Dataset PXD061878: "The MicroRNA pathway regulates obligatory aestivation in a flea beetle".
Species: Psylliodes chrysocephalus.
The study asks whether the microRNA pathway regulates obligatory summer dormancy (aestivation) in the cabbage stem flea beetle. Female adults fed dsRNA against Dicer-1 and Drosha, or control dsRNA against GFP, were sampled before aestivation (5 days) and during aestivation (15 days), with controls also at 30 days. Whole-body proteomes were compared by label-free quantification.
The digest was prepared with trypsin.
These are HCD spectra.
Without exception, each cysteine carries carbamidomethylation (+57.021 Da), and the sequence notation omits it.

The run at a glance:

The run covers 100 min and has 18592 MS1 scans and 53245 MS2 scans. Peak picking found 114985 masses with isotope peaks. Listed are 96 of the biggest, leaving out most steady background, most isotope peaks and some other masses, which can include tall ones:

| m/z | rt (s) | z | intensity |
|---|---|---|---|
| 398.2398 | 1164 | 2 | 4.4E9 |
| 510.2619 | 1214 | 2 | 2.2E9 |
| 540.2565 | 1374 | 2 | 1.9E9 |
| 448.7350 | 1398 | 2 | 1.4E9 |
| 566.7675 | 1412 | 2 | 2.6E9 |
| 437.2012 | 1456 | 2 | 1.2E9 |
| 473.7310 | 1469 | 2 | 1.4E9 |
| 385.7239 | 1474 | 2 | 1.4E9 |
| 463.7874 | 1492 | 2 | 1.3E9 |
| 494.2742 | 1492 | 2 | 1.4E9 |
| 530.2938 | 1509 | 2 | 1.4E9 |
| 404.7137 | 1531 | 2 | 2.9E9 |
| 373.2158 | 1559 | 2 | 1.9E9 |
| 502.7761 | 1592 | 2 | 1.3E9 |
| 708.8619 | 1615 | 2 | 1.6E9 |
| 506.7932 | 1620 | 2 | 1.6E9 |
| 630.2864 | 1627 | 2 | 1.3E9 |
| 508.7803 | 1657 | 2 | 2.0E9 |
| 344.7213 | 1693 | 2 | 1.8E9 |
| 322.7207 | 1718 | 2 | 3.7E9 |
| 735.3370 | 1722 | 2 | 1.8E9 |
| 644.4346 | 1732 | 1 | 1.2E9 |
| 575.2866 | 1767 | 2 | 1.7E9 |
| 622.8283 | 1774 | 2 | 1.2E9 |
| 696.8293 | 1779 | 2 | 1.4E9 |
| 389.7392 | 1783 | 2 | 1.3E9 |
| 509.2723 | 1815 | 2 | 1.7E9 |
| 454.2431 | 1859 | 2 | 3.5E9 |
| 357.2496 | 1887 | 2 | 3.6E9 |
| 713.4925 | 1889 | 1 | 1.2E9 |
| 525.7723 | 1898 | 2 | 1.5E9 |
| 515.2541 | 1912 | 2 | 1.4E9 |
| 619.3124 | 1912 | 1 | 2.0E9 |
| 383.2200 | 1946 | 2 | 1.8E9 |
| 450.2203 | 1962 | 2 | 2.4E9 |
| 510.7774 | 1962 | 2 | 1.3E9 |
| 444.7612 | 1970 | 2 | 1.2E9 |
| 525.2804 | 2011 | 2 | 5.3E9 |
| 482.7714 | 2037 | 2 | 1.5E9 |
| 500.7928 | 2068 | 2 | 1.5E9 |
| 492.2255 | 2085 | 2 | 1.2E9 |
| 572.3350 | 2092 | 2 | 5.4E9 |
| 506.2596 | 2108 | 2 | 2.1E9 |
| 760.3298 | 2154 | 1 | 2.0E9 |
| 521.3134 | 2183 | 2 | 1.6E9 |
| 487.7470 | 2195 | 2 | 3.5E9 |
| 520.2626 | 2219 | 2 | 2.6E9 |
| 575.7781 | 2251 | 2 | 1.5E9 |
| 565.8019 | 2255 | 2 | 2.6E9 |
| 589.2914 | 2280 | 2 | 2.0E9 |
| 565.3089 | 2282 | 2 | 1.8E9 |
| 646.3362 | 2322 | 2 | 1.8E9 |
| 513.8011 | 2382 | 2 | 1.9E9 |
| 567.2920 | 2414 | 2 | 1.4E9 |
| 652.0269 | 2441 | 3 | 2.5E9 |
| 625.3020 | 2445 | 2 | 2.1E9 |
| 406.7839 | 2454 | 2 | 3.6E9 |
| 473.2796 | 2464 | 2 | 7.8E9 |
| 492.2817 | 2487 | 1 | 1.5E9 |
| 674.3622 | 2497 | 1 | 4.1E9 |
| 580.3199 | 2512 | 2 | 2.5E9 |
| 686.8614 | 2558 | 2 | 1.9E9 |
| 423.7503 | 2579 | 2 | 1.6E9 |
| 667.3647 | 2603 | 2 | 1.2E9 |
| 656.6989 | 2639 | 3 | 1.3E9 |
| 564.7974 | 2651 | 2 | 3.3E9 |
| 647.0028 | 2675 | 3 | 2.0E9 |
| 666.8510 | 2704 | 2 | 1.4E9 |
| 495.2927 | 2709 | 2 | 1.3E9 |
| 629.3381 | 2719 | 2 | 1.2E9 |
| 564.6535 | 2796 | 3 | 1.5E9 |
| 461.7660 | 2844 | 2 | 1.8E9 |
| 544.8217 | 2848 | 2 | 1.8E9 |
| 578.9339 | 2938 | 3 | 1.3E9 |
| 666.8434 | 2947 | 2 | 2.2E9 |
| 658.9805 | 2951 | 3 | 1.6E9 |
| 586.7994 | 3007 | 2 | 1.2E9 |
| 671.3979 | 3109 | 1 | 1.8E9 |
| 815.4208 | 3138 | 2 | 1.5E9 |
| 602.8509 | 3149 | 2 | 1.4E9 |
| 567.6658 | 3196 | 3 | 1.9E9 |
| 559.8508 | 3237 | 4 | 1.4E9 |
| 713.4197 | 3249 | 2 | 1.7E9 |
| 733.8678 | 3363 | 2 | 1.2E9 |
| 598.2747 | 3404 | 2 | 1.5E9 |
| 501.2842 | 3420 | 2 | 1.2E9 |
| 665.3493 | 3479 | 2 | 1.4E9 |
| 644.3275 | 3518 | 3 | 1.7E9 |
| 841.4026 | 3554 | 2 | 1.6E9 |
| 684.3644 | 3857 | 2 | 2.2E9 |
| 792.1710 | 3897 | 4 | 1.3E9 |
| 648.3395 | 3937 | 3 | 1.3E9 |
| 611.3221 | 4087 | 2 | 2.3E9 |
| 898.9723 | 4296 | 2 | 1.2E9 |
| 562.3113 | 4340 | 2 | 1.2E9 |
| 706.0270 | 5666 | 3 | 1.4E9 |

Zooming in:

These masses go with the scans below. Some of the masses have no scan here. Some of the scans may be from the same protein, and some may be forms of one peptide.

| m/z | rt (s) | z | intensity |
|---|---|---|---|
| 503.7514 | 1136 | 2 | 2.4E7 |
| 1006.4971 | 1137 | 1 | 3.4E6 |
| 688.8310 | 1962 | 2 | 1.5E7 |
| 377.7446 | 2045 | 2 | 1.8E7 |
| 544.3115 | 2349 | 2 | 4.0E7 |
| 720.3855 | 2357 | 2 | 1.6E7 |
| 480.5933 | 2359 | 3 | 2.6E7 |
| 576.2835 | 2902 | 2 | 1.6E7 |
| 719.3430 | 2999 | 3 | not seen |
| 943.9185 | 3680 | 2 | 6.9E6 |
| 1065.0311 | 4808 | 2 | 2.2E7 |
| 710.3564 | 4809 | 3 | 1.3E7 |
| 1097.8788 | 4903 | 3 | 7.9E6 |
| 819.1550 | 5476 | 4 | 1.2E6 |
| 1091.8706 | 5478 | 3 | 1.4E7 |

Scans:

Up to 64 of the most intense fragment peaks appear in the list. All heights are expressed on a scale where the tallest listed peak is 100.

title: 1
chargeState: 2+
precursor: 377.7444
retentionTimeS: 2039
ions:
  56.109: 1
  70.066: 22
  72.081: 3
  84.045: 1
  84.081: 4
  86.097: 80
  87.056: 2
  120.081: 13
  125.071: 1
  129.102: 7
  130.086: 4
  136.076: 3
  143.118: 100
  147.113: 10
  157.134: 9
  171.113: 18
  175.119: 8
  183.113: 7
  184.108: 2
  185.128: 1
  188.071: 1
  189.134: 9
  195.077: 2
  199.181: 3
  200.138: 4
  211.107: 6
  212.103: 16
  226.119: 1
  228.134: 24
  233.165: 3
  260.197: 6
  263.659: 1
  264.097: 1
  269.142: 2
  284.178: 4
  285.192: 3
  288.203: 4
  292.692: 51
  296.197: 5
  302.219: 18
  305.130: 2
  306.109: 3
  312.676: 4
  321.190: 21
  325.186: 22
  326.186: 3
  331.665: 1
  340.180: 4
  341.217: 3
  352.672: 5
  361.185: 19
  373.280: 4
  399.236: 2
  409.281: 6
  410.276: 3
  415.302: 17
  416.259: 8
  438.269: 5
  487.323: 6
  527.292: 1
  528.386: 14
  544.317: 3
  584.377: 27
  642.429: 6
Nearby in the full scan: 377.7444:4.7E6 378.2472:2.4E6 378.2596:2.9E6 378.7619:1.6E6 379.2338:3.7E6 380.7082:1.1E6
Interpreted peaks: 147.113 [y1] | 260.197 [y2] | 373.280 [y3] | 487.323 [y4] | 584.377 [y5] | 292.692 [y5++] | 171.113 [b2] | 129.102 [y1-H2O] | 130.086 [y1-NH3] | 284.178 [y5-NH3++] | 143.118 [a2] | 184.108 [int. PN-CO] | 200.138 [int. NI-CO] | 212.103 [int. PN] | 228.134 [int. NI] | 325.186 [int. LPN] | 341.217 [int. NIL] | 438.269 [int. LPNI] | 70.066 [P immonium] | 84.081 [K-NH3 immonium] | 86.097 [L/I immonium] | 87.056 [N immonium]
Candidate sequences: {"GLPNILK": "80%", "something unlisted": "20%"}

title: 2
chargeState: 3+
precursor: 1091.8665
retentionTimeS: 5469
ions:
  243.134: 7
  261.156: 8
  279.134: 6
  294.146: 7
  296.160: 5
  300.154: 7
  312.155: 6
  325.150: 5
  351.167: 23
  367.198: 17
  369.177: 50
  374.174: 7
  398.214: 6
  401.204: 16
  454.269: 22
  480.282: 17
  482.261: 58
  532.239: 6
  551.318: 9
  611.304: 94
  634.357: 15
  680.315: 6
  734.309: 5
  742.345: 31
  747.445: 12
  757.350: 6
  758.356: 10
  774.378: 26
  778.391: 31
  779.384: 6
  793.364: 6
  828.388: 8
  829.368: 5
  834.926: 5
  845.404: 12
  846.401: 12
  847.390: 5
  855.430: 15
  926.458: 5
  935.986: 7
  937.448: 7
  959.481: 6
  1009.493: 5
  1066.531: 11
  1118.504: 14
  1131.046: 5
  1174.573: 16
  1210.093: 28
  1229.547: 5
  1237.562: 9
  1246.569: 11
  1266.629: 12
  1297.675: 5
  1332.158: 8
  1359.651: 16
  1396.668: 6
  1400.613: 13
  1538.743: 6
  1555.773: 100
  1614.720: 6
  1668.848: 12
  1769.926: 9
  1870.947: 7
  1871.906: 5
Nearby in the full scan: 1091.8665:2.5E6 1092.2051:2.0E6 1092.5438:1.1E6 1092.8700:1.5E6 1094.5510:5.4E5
Interpreted peaks: 261.156 [y2] | 398.214 [y3] | 758.356 [y6] | 845.404 [y7] | 1118.504 [y9] | 1246.569 [y10] | 1359.651 [y11] | 1555.773 [y13] | 778.391 [y13++] | 1668.848 [y14] | 834.926 [y14++] | 1769.926 [y15] | 1870.947 [y16] | 935.986 [y16++] | 1066.531 [y18++] | 1131.046 [y19++] | 1174.573 [y20++] | 1210.093 [y21++] | 1266.629 [y22++] | 1332.158 [y23++] | 1396.668 [y24++] | 312.155 [b3] | 369.177 [b4] | 482.261 [b5] | 611.304 [b6] | 742.345 [b7] | 855.430 [b8] | 926.458 [b9] | 1229.547 [y10-NH3] | 1538.743 [y13-NH3] | 294.146 [b3-H2O] | 351.167 [b4-H2O] | 454.269 [a5] | 243.134 [int. LE] | 300.154 [int. GLE] | 374.174 [int. LEM] | 401.204 [int. TGLE] | 846.401 [y7 M+1]
Candidate sequences: {"[-17.0265]-QVTGLEMIASENFTTLPVLQCLSSCLHNK": "99%"}

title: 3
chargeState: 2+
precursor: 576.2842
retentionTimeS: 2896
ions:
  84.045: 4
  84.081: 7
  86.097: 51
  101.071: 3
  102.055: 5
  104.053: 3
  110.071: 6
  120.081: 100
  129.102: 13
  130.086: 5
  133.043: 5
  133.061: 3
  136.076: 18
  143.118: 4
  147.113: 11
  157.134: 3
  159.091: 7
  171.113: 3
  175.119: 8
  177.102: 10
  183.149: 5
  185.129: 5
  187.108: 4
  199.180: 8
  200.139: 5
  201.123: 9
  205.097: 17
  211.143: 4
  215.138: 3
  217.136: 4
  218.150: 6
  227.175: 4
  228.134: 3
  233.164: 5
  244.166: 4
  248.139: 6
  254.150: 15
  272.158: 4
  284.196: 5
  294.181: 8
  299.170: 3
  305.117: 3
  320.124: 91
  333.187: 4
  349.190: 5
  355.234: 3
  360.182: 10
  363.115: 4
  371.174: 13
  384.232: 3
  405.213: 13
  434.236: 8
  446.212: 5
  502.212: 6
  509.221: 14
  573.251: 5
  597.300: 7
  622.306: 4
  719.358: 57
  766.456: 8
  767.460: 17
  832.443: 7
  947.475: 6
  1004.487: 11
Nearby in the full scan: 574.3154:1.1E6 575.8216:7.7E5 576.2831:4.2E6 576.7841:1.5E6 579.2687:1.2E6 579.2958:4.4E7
Interpreted peaks: 147.113 [y1] | 218.150 [y2] | 349.190 [y3] | 509.221 [y4] | 622.306 [y5] | 719.358 [y6] | 360.182 [y6++] | 832.443 [y7] | 947.475 [y8] | 1004.487 [y9] | 205.097 [b2] | 320.124 [b3] | 129.102 [y1-H2O] | 130.086 [y1-NH3] | 200.139 [y2-H2O] | 201.123 [y2-NH3] | 177.102 [a2] | 183.149 [int. LP-CO] | 211.143 [int. LP] | 363.115 [int. CMA] | 371.174 [int. PIC] | 502.212 [int. PICM] | 573.251 [int. PICMA] | 84.081 [K-NH3 immonium] | 86.097 [L/I immonium] | 104.053 [M immonium] | 120.081 [F immonium] | 133.043 [C(cam) immonium]
Candidate sequences: {"FGDLPICMAK": "99%"}

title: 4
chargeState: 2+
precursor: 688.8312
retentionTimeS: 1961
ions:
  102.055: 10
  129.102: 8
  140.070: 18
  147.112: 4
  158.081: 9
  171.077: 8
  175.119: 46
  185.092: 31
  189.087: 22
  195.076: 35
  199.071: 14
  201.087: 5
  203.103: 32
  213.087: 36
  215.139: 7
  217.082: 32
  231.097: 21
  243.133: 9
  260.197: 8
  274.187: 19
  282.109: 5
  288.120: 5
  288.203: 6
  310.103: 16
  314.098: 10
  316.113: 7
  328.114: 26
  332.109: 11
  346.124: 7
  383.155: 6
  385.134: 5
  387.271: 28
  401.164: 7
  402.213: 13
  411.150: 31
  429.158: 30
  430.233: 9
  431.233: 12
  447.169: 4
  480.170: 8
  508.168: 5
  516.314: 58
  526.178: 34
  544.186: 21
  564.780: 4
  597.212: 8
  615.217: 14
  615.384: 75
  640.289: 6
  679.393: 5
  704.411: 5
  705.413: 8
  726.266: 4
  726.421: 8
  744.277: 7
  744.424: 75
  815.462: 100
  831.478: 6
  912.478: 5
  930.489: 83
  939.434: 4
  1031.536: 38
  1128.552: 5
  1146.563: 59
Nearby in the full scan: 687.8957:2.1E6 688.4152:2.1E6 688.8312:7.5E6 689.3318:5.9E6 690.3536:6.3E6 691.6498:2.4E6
Interpreted peaks: 175.119 [y1] | 274.187 [y2] | 387.271 [y3] | 516.314 [y4] | 615.384 [y5] | 744.424 [y6] | 815.462 [y7] | 930.489 [y8] | 1031.536 [y9] | 1146.563 [y10] | 231.097 [b2] | 346.124 [b3] | 447.169 [b4] | 726.421 [y6-H2O] | 912.478 [y8-H2O] | 1128.552 [y10-H2O] | 564.780 [y10-H2O++] | 213.087 [b2-H2O] | 328.114 [b3-H2O] | 429.158 [b4-H2O] | 544.186 [b5-H2O] | 102.055 [a1] | 203.103 [a2] | 189.087 [int. TD-CO] | 199.071 [int. TD-H2O] | 201.087 [int. AE] | 215.139 [int. EL-CO] | 217.082 [int. TD] | 243.133 [int. EL] | 288.120 [int. TDA] | 314.098 [int. DTD-H2O] | 316.113 [int. DAE] | 332.109 [int. DTD]
Candidate sequences: {"ETDTDAEVELVR": "99%"}

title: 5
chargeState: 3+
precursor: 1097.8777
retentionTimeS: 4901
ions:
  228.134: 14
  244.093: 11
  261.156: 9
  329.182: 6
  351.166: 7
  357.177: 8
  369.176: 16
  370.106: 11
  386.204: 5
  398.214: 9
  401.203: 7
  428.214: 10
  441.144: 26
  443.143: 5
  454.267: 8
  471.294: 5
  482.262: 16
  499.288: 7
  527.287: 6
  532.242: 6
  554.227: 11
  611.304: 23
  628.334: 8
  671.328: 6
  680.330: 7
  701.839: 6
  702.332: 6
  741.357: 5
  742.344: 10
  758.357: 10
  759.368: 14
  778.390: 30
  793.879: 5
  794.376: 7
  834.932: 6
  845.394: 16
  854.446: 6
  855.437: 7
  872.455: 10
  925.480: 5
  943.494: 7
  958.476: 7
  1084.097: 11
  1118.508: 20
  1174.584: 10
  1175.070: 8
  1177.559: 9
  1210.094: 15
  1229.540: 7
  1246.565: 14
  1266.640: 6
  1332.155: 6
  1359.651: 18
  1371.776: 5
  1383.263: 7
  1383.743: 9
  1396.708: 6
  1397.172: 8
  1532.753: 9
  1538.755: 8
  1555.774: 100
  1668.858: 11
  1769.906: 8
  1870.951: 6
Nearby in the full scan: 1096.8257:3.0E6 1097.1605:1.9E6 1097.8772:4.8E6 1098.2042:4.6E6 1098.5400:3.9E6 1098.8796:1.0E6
Interpreted peaks: 261.156 [y2] | 398.214 [y3] | 671.328 [y5] | 758.357 [y6] | 845.394 [y7] | 958.476 [y8] | 1118.508 [y9] | 1246.565 [y10] | 1359.651 [y11] | 680.330 [y11++] | 1555.774 [y13] | 778.390 [y13++] | 1668.858 [y14] | 834.932 [y14++] | 1769.906 [y15] | 1870.951 [y16] | 1210.094 [y21++] | 1266.640 [y22++] | 1332.155 [y23++] | 228.134 [b2] | 329.182 [b3] | 386.204 [b4] | 499.288 [b5] | 628.334 [b6] | 759.368 [b7] | 872.455 [b8] | 943.494 [b9] | 1229.540 [y10-NH3] | 1538.755 [y13-NH3] | 369.176 [b4-NH3] | 482.262 [b5-NH3] | 611.304 [b6-NH3] | 741.357 [b7-H2O] | 742.344 [b7-NH3] | 854.446 [b8-H2O] | 925.480 [b9-H2O] | 471.294 [a5] | 244.093 [int. EN] | 401.203 [int. TGLE]
Candidate sequences: {"QVTGLEMIASENFTTLPVLQCLSSCLHNK at M+1": "99%"}

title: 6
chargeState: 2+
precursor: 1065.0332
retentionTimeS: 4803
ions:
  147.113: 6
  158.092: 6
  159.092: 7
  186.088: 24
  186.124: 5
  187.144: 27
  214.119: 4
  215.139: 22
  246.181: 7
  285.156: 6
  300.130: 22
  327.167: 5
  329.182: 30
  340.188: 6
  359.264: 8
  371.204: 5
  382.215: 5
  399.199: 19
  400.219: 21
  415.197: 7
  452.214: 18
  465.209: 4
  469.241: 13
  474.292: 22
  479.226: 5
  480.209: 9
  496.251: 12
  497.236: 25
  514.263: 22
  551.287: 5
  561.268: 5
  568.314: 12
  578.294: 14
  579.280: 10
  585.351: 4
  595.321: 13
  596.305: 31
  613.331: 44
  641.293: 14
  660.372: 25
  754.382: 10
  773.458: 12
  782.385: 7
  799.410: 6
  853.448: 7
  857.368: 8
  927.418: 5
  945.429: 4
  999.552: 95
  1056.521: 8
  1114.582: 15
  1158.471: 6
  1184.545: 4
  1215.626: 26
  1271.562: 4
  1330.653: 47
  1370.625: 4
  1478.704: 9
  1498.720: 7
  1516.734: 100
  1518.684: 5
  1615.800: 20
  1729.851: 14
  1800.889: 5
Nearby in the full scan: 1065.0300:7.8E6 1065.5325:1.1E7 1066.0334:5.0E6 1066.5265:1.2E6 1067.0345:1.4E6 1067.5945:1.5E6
Interpreted peaks: 147.113 [y1] | 246.181 [y2] | 359.264 [y3] | 474.292 [y4] | 660.372 [y5] | 773.458 [y6] | 999.552 [y8] | 1114.582 [y9] | 1215.626 [y10] | 1330.653 [y11] | 1516.734 [y12] | 1615.800 [y13] | 1729.851 [y14] | 1800.889 [y15] | 215.139 [b2] | 329.182 [b3] | 400.219 [b4] | 514.263 [b5] | 613.331 [b6] | 799.410 [b7] | 1498.720 [y12-H2O] | 496.251 [b5-H2O] | 497.236 [b5-NH3] | 595.321 [b6-H2O] | 596.305 [b6-NH3] | 782.385 [b7-NH3] | 187.144 [a2] | 1056.521 [prec-NH3++] | 158.092 [int. NA-CO] | 186.088 [int. NA] | 186.124 [int. NV-CO] | 214.119 [int. NV] | 285.156 [int. ANV] | 300.130 [int. NAN] | 340.188 [int. PEL] | 399.199 [int. NANV] | 415.197 [int. LWD] | 641.293 [int. PELWD] | 754.382 [int. PELWDL] | 159.092 [W immonium]
Candidate sequences: {"TLNANVWDTDPELWDLVK": "99%"}

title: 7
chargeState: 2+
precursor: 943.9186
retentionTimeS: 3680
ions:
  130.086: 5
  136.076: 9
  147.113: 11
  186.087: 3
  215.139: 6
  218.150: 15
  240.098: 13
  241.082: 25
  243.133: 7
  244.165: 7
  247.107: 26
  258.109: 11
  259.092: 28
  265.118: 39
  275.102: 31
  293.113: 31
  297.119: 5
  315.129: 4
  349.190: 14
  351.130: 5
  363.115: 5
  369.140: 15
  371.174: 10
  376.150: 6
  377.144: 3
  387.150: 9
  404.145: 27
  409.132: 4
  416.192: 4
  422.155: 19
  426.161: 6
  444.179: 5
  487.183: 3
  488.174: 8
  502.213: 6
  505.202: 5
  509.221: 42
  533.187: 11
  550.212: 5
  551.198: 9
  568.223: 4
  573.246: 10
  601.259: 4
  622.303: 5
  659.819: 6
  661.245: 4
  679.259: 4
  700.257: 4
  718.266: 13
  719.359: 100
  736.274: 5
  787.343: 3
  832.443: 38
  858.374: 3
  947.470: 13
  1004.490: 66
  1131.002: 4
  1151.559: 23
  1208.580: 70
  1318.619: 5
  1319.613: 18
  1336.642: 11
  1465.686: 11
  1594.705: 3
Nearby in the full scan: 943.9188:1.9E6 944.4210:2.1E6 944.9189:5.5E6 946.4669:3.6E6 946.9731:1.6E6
Relative to scan 3, the neutral mass is about 735.27 Da heavier. Shared peaks include that scan's y2, y3, y4, y5, y6, y7, y8 and y9.
Interpreted peaks: 147.113 [y1] | 218.150 [y2] | 349.190 [y3] | 509.221 [y4] | 622.303 [y5] | 719.359 [y6] | 832.443 [y7] | 947.470 [y8] | 1004.490 [y9] | 1151.559 [y10] | 1208.580 [y11] | 1336.642 [y12] | 1465.686 [y13] | 293.113 [b2] | 422.155 [b3] | 551.198 [b4] | 679.259 [b5] | 736.274 [b6] | 130.086 [y1-NH3] | 1318.619 [y12-H2O] | 1319.613 [y12-NH3] | 659.819 [y12-H2O++] | 275.102 [b2-H2O] | 404.145 [b3-H2O] | 533.187 [b4-H2O] | 661.245 [b5-H2O] | 718.266 [b6-H2O] | 265.118 [a2] | 186.087 [int. QG] | 240.098 [int. EQ-H2O] | 241.082 [int. EE-H2O] | 258.109 [int. EQ] | 259.092 [int. EE] | 297.119 [int. EQG-H2O] | 315.129 [int. EQG] | 363.115 [int. CMA] | 369.140 [int. EEQ-H2O] | 371.174 [int. PIC] | 377.144 [int. GFGD] | 387.150 [int. EEQ] | 502.213 [int. PICM] | 550.212 [int. YEEQ] | 136.076 [Y immonium]
Candidate sequences: {"EYEEQGFGDLPICMAK": "99%"}

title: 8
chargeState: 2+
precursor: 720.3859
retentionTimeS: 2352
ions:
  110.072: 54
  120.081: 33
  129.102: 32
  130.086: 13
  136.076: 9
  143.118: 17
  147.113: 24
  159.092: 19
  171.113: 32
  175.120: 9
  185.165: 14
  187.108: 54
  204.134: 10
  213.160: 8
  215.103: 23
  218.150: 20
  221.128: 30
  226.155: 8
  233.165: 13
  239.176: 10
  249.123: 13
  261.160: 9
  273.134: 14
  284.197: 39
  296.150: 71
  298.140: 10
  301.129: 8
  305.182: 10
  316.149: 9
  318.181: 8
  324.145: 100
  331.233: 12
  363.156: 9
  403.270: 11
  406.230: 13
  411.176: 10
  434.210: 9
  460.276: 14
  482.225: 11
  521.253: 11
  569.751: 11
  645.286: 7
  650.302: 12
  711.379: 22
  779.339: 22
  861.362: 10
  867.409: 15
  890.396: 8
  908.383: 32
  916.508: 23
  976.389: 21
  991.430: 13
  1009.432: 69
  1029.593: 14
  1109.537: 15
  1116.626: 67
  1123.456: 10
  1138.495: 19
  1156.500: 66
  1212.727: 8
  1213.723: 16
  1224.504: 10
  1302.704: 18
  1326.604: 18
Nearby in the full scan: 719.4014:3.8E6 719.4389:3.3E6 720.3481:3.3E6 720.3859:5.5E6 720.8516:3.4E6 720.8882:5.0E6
Interpreted peaks: 147.113 [y1] | 218.150 [y2] | 331.233 [y3] | 460.276 [y4] | 916.508 [y10] | 1029.593 [y11] | 1116.626 [y12] | 1302.704 [y13] | 324.145 [b2] | 411.176 [b3] | 867.409 [b9] | 434.210 [b9++] | 1109.537 [b11] | 129.102 [y1-H2O] | 130.086 [y1-NH3] | 296.150 [a2] | 711.379 [prec-H2O++] | 110.072 [H immonium] | 159.092 [W immonium]
Candidate sequences: {"HWSLGGTGAIELAK": "99%"}
Probably co-isolated: IGIFTEEEDTTGK, charge 2, m/z 720.35; its peaks: 171.113 [b2] | 204.134 [y2] | 284.197 [b3] | 305.182 [y3] | 406.230 [y4] | 521.253 [y5] | 650.302 [y6] | 779.339 [y7] | 908.383 [y8] | 1009.432 [y9] | 1156.500 [y10] | 1326.604 [y12]

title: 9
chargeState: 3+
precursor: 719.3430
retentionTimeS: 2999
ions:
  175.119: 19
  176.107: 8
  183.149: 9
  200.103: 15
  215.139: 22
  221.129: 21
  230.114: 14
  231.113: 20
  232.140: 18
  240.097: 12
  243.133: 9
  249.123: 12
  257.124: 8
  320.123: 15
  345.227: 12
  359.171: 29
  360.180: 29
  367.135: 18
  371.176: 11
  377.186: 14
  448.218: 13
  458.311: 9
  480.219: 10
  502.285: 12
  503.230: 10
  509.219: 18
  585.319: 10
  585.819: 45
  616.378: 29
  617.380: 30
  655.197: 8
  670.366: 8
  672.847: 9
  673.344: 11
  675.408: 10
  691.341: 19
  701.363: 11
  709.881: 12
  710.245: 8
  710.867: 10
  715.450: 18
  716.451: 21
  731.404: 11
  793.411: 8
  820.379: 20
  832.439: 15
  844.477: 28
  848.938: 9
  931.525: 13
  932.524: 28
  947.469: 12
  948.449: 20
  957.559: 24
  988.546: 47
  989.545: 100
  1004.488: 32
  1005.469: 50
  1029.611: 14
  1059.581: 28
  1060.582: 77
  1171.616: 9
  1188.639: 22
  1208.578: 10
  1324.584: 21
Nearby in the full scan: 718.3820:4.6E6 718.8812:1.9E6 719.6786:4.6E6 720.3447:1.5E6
Relative to scan 7, the neutral mass is about 269.18 Da heavier. The peaks in common include that scan's y4, y7, y8, y9 and y11. Shifted by that mass: that scan's b3 to 691.341 (b5 here), b4 to 820.379 (b6 here), b5 to 948.449 (b7 here), b6 to 1005.469 (b8 here).
Interpreted peaks: 509.219 [y4] | 360.180 [y6++] | 832.439 [y7] | 947.469 [y8] | 1004.488 [y9] | 1208.578 [y11] | 691.341 [b5] | 820.379 [b6] | 948.449 [b7] | 1005.469 [b8] | 503.230 [b8++] | 1324.584 [b11] | 320.123 [int. FGD] | 371.176 [int. PIC]
Candidate sequences: {"IREYEEQGFGDLPICMAK": "99%"}

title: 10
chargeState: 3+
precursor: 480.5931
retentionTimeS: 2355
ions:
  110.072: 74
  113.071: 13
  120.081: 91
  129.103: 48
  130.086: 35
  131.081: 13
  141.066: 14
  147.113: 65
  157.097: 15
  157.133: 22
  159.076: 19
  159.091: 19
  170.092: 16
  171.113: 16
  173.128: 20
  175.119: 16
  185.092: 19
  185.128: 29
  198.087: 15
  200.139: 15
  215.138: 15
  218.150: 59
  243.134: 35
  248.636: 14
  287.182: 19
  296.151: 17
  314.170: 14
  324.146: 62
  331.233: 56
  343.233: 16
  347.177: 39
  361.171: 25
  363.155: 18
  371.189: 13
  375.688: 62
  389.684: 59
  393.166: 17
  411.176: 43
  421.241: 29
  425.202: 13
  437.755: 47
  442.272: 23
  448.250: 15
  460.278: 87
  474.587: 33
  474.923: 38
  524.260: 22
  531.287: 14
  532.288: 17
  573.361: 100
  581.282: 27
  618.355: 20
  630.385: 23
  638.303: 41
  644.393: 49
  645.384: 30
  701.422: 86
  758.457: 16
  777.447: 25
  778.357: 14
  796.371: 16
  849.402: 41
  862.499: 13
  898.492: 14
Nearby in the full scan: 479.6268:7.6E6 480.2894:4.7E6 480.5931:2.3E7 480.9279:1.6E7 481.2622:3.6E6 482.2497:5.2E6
Same neutral mass as scan 8, at another charge and at about the same time. Recurring here: scan 8's b2, b3, y1, y2, y3 and y4.
Interpreted peaks: 147.113 [y1] | 218.150 [y2] | 331.233 [y3] | 460.278 [y4] | 573.361 [y5] | 287.182 [y5++] | 644.393 [y6] | 701.422 [y7] | 324.146 [b2] | 411.176 [b3] | 524.260 [b4] | 581.282 [b5] | 638.303 [b6] | 796.371 [b8] | 129.103 [y1-H2O] | 130.086 [y1-NH3] | 200.139 [y2-H2O] | 442.272 [y4-H2O] | 421.241 [y9-H2O++] | 898.492 [y10-H2O] | 393.166 [b3-H2O] | 361.171 [b7-H2O++] | 778.357 [b8-H2O] | 389.684 [b8-H2O++] | 849.402 [b9-H2O] | 425.202 [b9-H2O++] | 296.151 [a2] | 474.587 [prec-H2O+++] | 474.923 [prec-NH3+++] | 131.081 [int. GT-CO] | 141.066 [int. GT-H2O] | 157.133 [int. AI-CO] | 159.076 [int. GT] | 171.113 [int. LG] | 185.128 [int. AI] | 215.138 [int. IE-CO] | 243.134 [int. IE] | 314.170 [int. AIE] | 371.189 [int. GAIE] | 110.072 [H immonium] | 159.091 [W immonium]
Candidate sequences: {"HWSLGGTGAIELAK": "99%"}

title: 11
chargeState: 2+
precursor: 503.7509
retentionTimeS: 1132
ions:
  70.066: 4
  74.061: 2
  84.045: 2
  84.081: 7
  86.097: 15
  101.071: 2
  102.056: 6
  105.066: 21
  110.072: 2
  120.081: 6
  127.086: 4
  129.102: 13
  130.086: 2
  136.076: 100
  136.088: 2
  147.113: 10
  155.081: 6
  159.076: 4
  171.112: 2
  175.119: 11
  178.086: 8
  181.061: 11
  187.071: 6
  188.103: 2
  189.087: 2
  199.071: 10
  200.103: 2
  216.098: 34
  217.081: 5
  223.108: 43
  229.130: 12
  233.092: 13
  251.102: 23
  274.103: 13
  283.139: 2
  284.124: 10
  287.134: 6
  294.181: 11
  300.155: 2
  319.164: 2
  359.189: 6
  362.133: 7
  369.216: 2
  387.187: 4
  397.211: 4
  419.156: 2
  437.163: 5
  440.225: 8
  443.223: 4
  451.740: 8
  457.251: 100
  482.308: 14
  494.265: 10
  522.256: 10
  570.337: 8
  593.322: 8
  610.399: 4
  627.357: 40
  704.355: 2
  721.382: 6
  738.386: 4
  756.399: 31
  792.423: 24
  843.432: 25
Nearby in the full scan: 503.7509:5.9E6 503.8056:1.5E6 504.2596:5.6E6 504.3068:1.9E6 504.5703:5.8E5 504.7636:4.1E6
Interpreted peaks: 175.119 [y1] | 457.251 [y4] | 229.130 [y4++] | 570.337 [y5] | 627.357 [y6] | 756.399 [y7] | 843.432 [y8] | 251.102 [b2] | 437.163 [b4] | 440.225 [y4-NH3] | 738.386 [y7-H2O] | 233.092 [b2-H2O] | 362.133 [b3-H2O] | 419.156 [b4-H2O] | 223.108 [a2] | 127.086 [int. PG-CO] | 155.081 [int. PG] | 159.076 [int. EG-CO] | 171.112 [int. GL] | 187.071 [int. EG] | 189.087 [int. SE-CO] | 199.071 [int. SE-H2O] | 217.081 [int. SE] | 274.103 [int. SEG] | 283.139 [int. PGQ] | 300.155 [int. EGL] | 387.187 [int. SEGL] | 397.211 [int. EGLP] | 70.066 [P immonium] | 84.045 [E-H2O immonium] | 86.097 [L/I immonium] | 101.071 [Q immonium] | 102.056 [E immonium] | 136.076 [Y immonium]
Candidate sequences: {"YSEGLPGQR": "99%"}

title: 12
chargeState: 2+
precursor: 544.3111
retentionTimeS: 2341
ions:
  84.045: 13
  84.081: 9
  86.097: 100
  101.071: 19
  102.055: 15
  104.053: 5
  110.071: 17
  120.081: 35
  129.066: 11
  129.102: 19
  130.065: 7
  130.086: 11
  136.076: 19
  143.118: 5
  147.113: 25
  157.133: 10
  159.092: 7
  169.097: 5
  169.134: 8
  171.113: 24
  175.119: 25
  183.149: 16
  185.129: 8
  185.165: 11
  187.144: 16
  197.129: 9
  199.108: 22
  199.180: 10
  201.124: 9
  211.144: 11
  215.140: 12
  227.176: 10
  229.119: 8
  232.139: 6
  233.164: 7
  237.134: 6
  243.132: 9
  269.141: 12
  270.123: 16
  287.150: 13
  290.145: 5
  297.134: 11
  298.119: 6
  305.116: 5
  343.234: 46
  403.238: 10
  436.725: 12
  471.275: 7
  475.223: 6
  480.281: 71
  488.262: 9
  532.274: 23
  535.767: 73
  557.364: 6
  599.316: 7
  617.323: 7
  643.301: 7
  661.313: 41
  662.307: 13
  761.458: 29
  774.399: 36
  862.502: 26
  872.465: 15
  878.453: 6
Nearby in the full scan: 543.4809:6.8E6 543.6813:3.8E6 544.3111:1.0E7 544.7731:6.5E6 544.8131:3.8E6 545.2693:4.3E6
Interpreted peaks: 147.113 [y1] | 343.234 [y3] | 557.364 [y5] | 761.458 [y7] | 862.502 [y8] | 480.281 [y9++] | 129.066 [b2] | 129.102 [y1-H2O] | 130.086 [y1-NH3] | 471.275 [y9-H2O++] | 101.071 [a2] | 84.081 [K-NH3 immonium] | 86.097 [L/I immonium] | 120.081 [F immonium]
Candidate sequences: {"GAPTGFTIPVK": "99%"}

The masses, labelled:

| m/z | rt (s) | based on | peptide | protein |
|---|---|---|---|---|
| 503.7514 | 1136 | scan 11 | YSEGLPGQR | Serine hydroxymethyltransferase (A0A9P0CFD9) |
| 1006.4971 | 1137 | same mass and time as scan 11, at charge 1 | YSEGLPGQR | Serine hydroxymethyltransferase (A0A9P0CFD9) |
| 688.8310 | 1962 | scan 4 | ETDTDAEVELVR | C-1-tetrahydrofolate synthase, cytoplasmic (A0A9P0GLG2) |
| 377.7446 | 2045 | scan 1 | GLPNILK (uncertain) | C-1-tetrahydrofolate synthase, cytoplasmic (A0A9P0GLG2), if the peptide is right |
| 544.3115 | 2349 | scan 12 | GAPTGFTIPVK | C-1-tetrahydrofolate synthase, cytoplasmic (A0A9P0GLG2) |
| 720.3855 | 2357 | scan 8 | HWSLGGTGAIELAK | C-1-tetrahydrofolate synthase, cytoplasmic (A0A9P0GLG2) |
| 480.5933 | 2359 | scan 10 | HWSLGGTGAIELAK | C-1-tetrahydrofolate synthase, cytoplasmic (A0A9P0GLG2) |
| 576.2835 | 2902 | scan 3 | FGDLPICMAK | C-1-tetrahydrofolate synthase, cytoplasmic (A0A9P0GLG2) |
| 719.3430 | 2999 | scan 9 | IREYEEQGFGDLPICMAK | C-1-tetrahydrofolate synthase, cytoplasmic (A0A9P0GLG2) |
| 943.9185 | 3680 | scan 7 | EYEEQGFGDLPICMAK | C-1-tetrahydrofolate synthase, cytoplasmic (A0A9P0GLG2) |
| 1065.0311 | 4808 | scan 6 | TLNANVWDTDPELWDLVK | Serine hydroxymethyltransferase (A0A9P0CFD9) |
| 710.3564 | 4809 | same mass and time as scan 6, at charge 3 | TLNANVWDTDPELWDLVK | Serine hydroxymethyltransferase (A0A9P0CFD9) |
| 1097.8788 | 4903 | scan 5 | QVTGLEMIASENFTTLPVLQCLSSCLHNK at M+1 | Serine hydroxymethyltransferase (A0A9P0CFD9) |
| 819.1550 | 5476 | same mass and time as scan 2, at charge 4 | [-17.0265]-QVTGLEMIASENFTTLPVLQCLSSCLHNK | Serine hydroxymethyltransferase (A0A9P0CFD9) |
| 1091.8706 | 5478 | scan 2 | [-17.0265]-QVTGLEMIASENFTTLPVLQCLSSCLHNK | Serine hydroxymethyltransferase (A0A9P0CFD9) |

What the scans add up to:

- Scans 2, 5, 6 and 11: 3 peptides of Serine hydroxymethyltransferase (PSYICH_LOCUS1901, A0A9P0CFD9). These scans cover residues 41-58 and 64-101 of its 501 residues.
- Scans 3, 4, 7, 8, 9, 10 and 12: 6 peptides of C-1-tetrahydrofolate synthase, cytoplasmic (PSYICH_LOCUS15104, A0A9P0GLG2). These scans cover residues 790-801, 817-830, 879-896 and 909-919 of its 965 residues. Scan 1 may belong here too.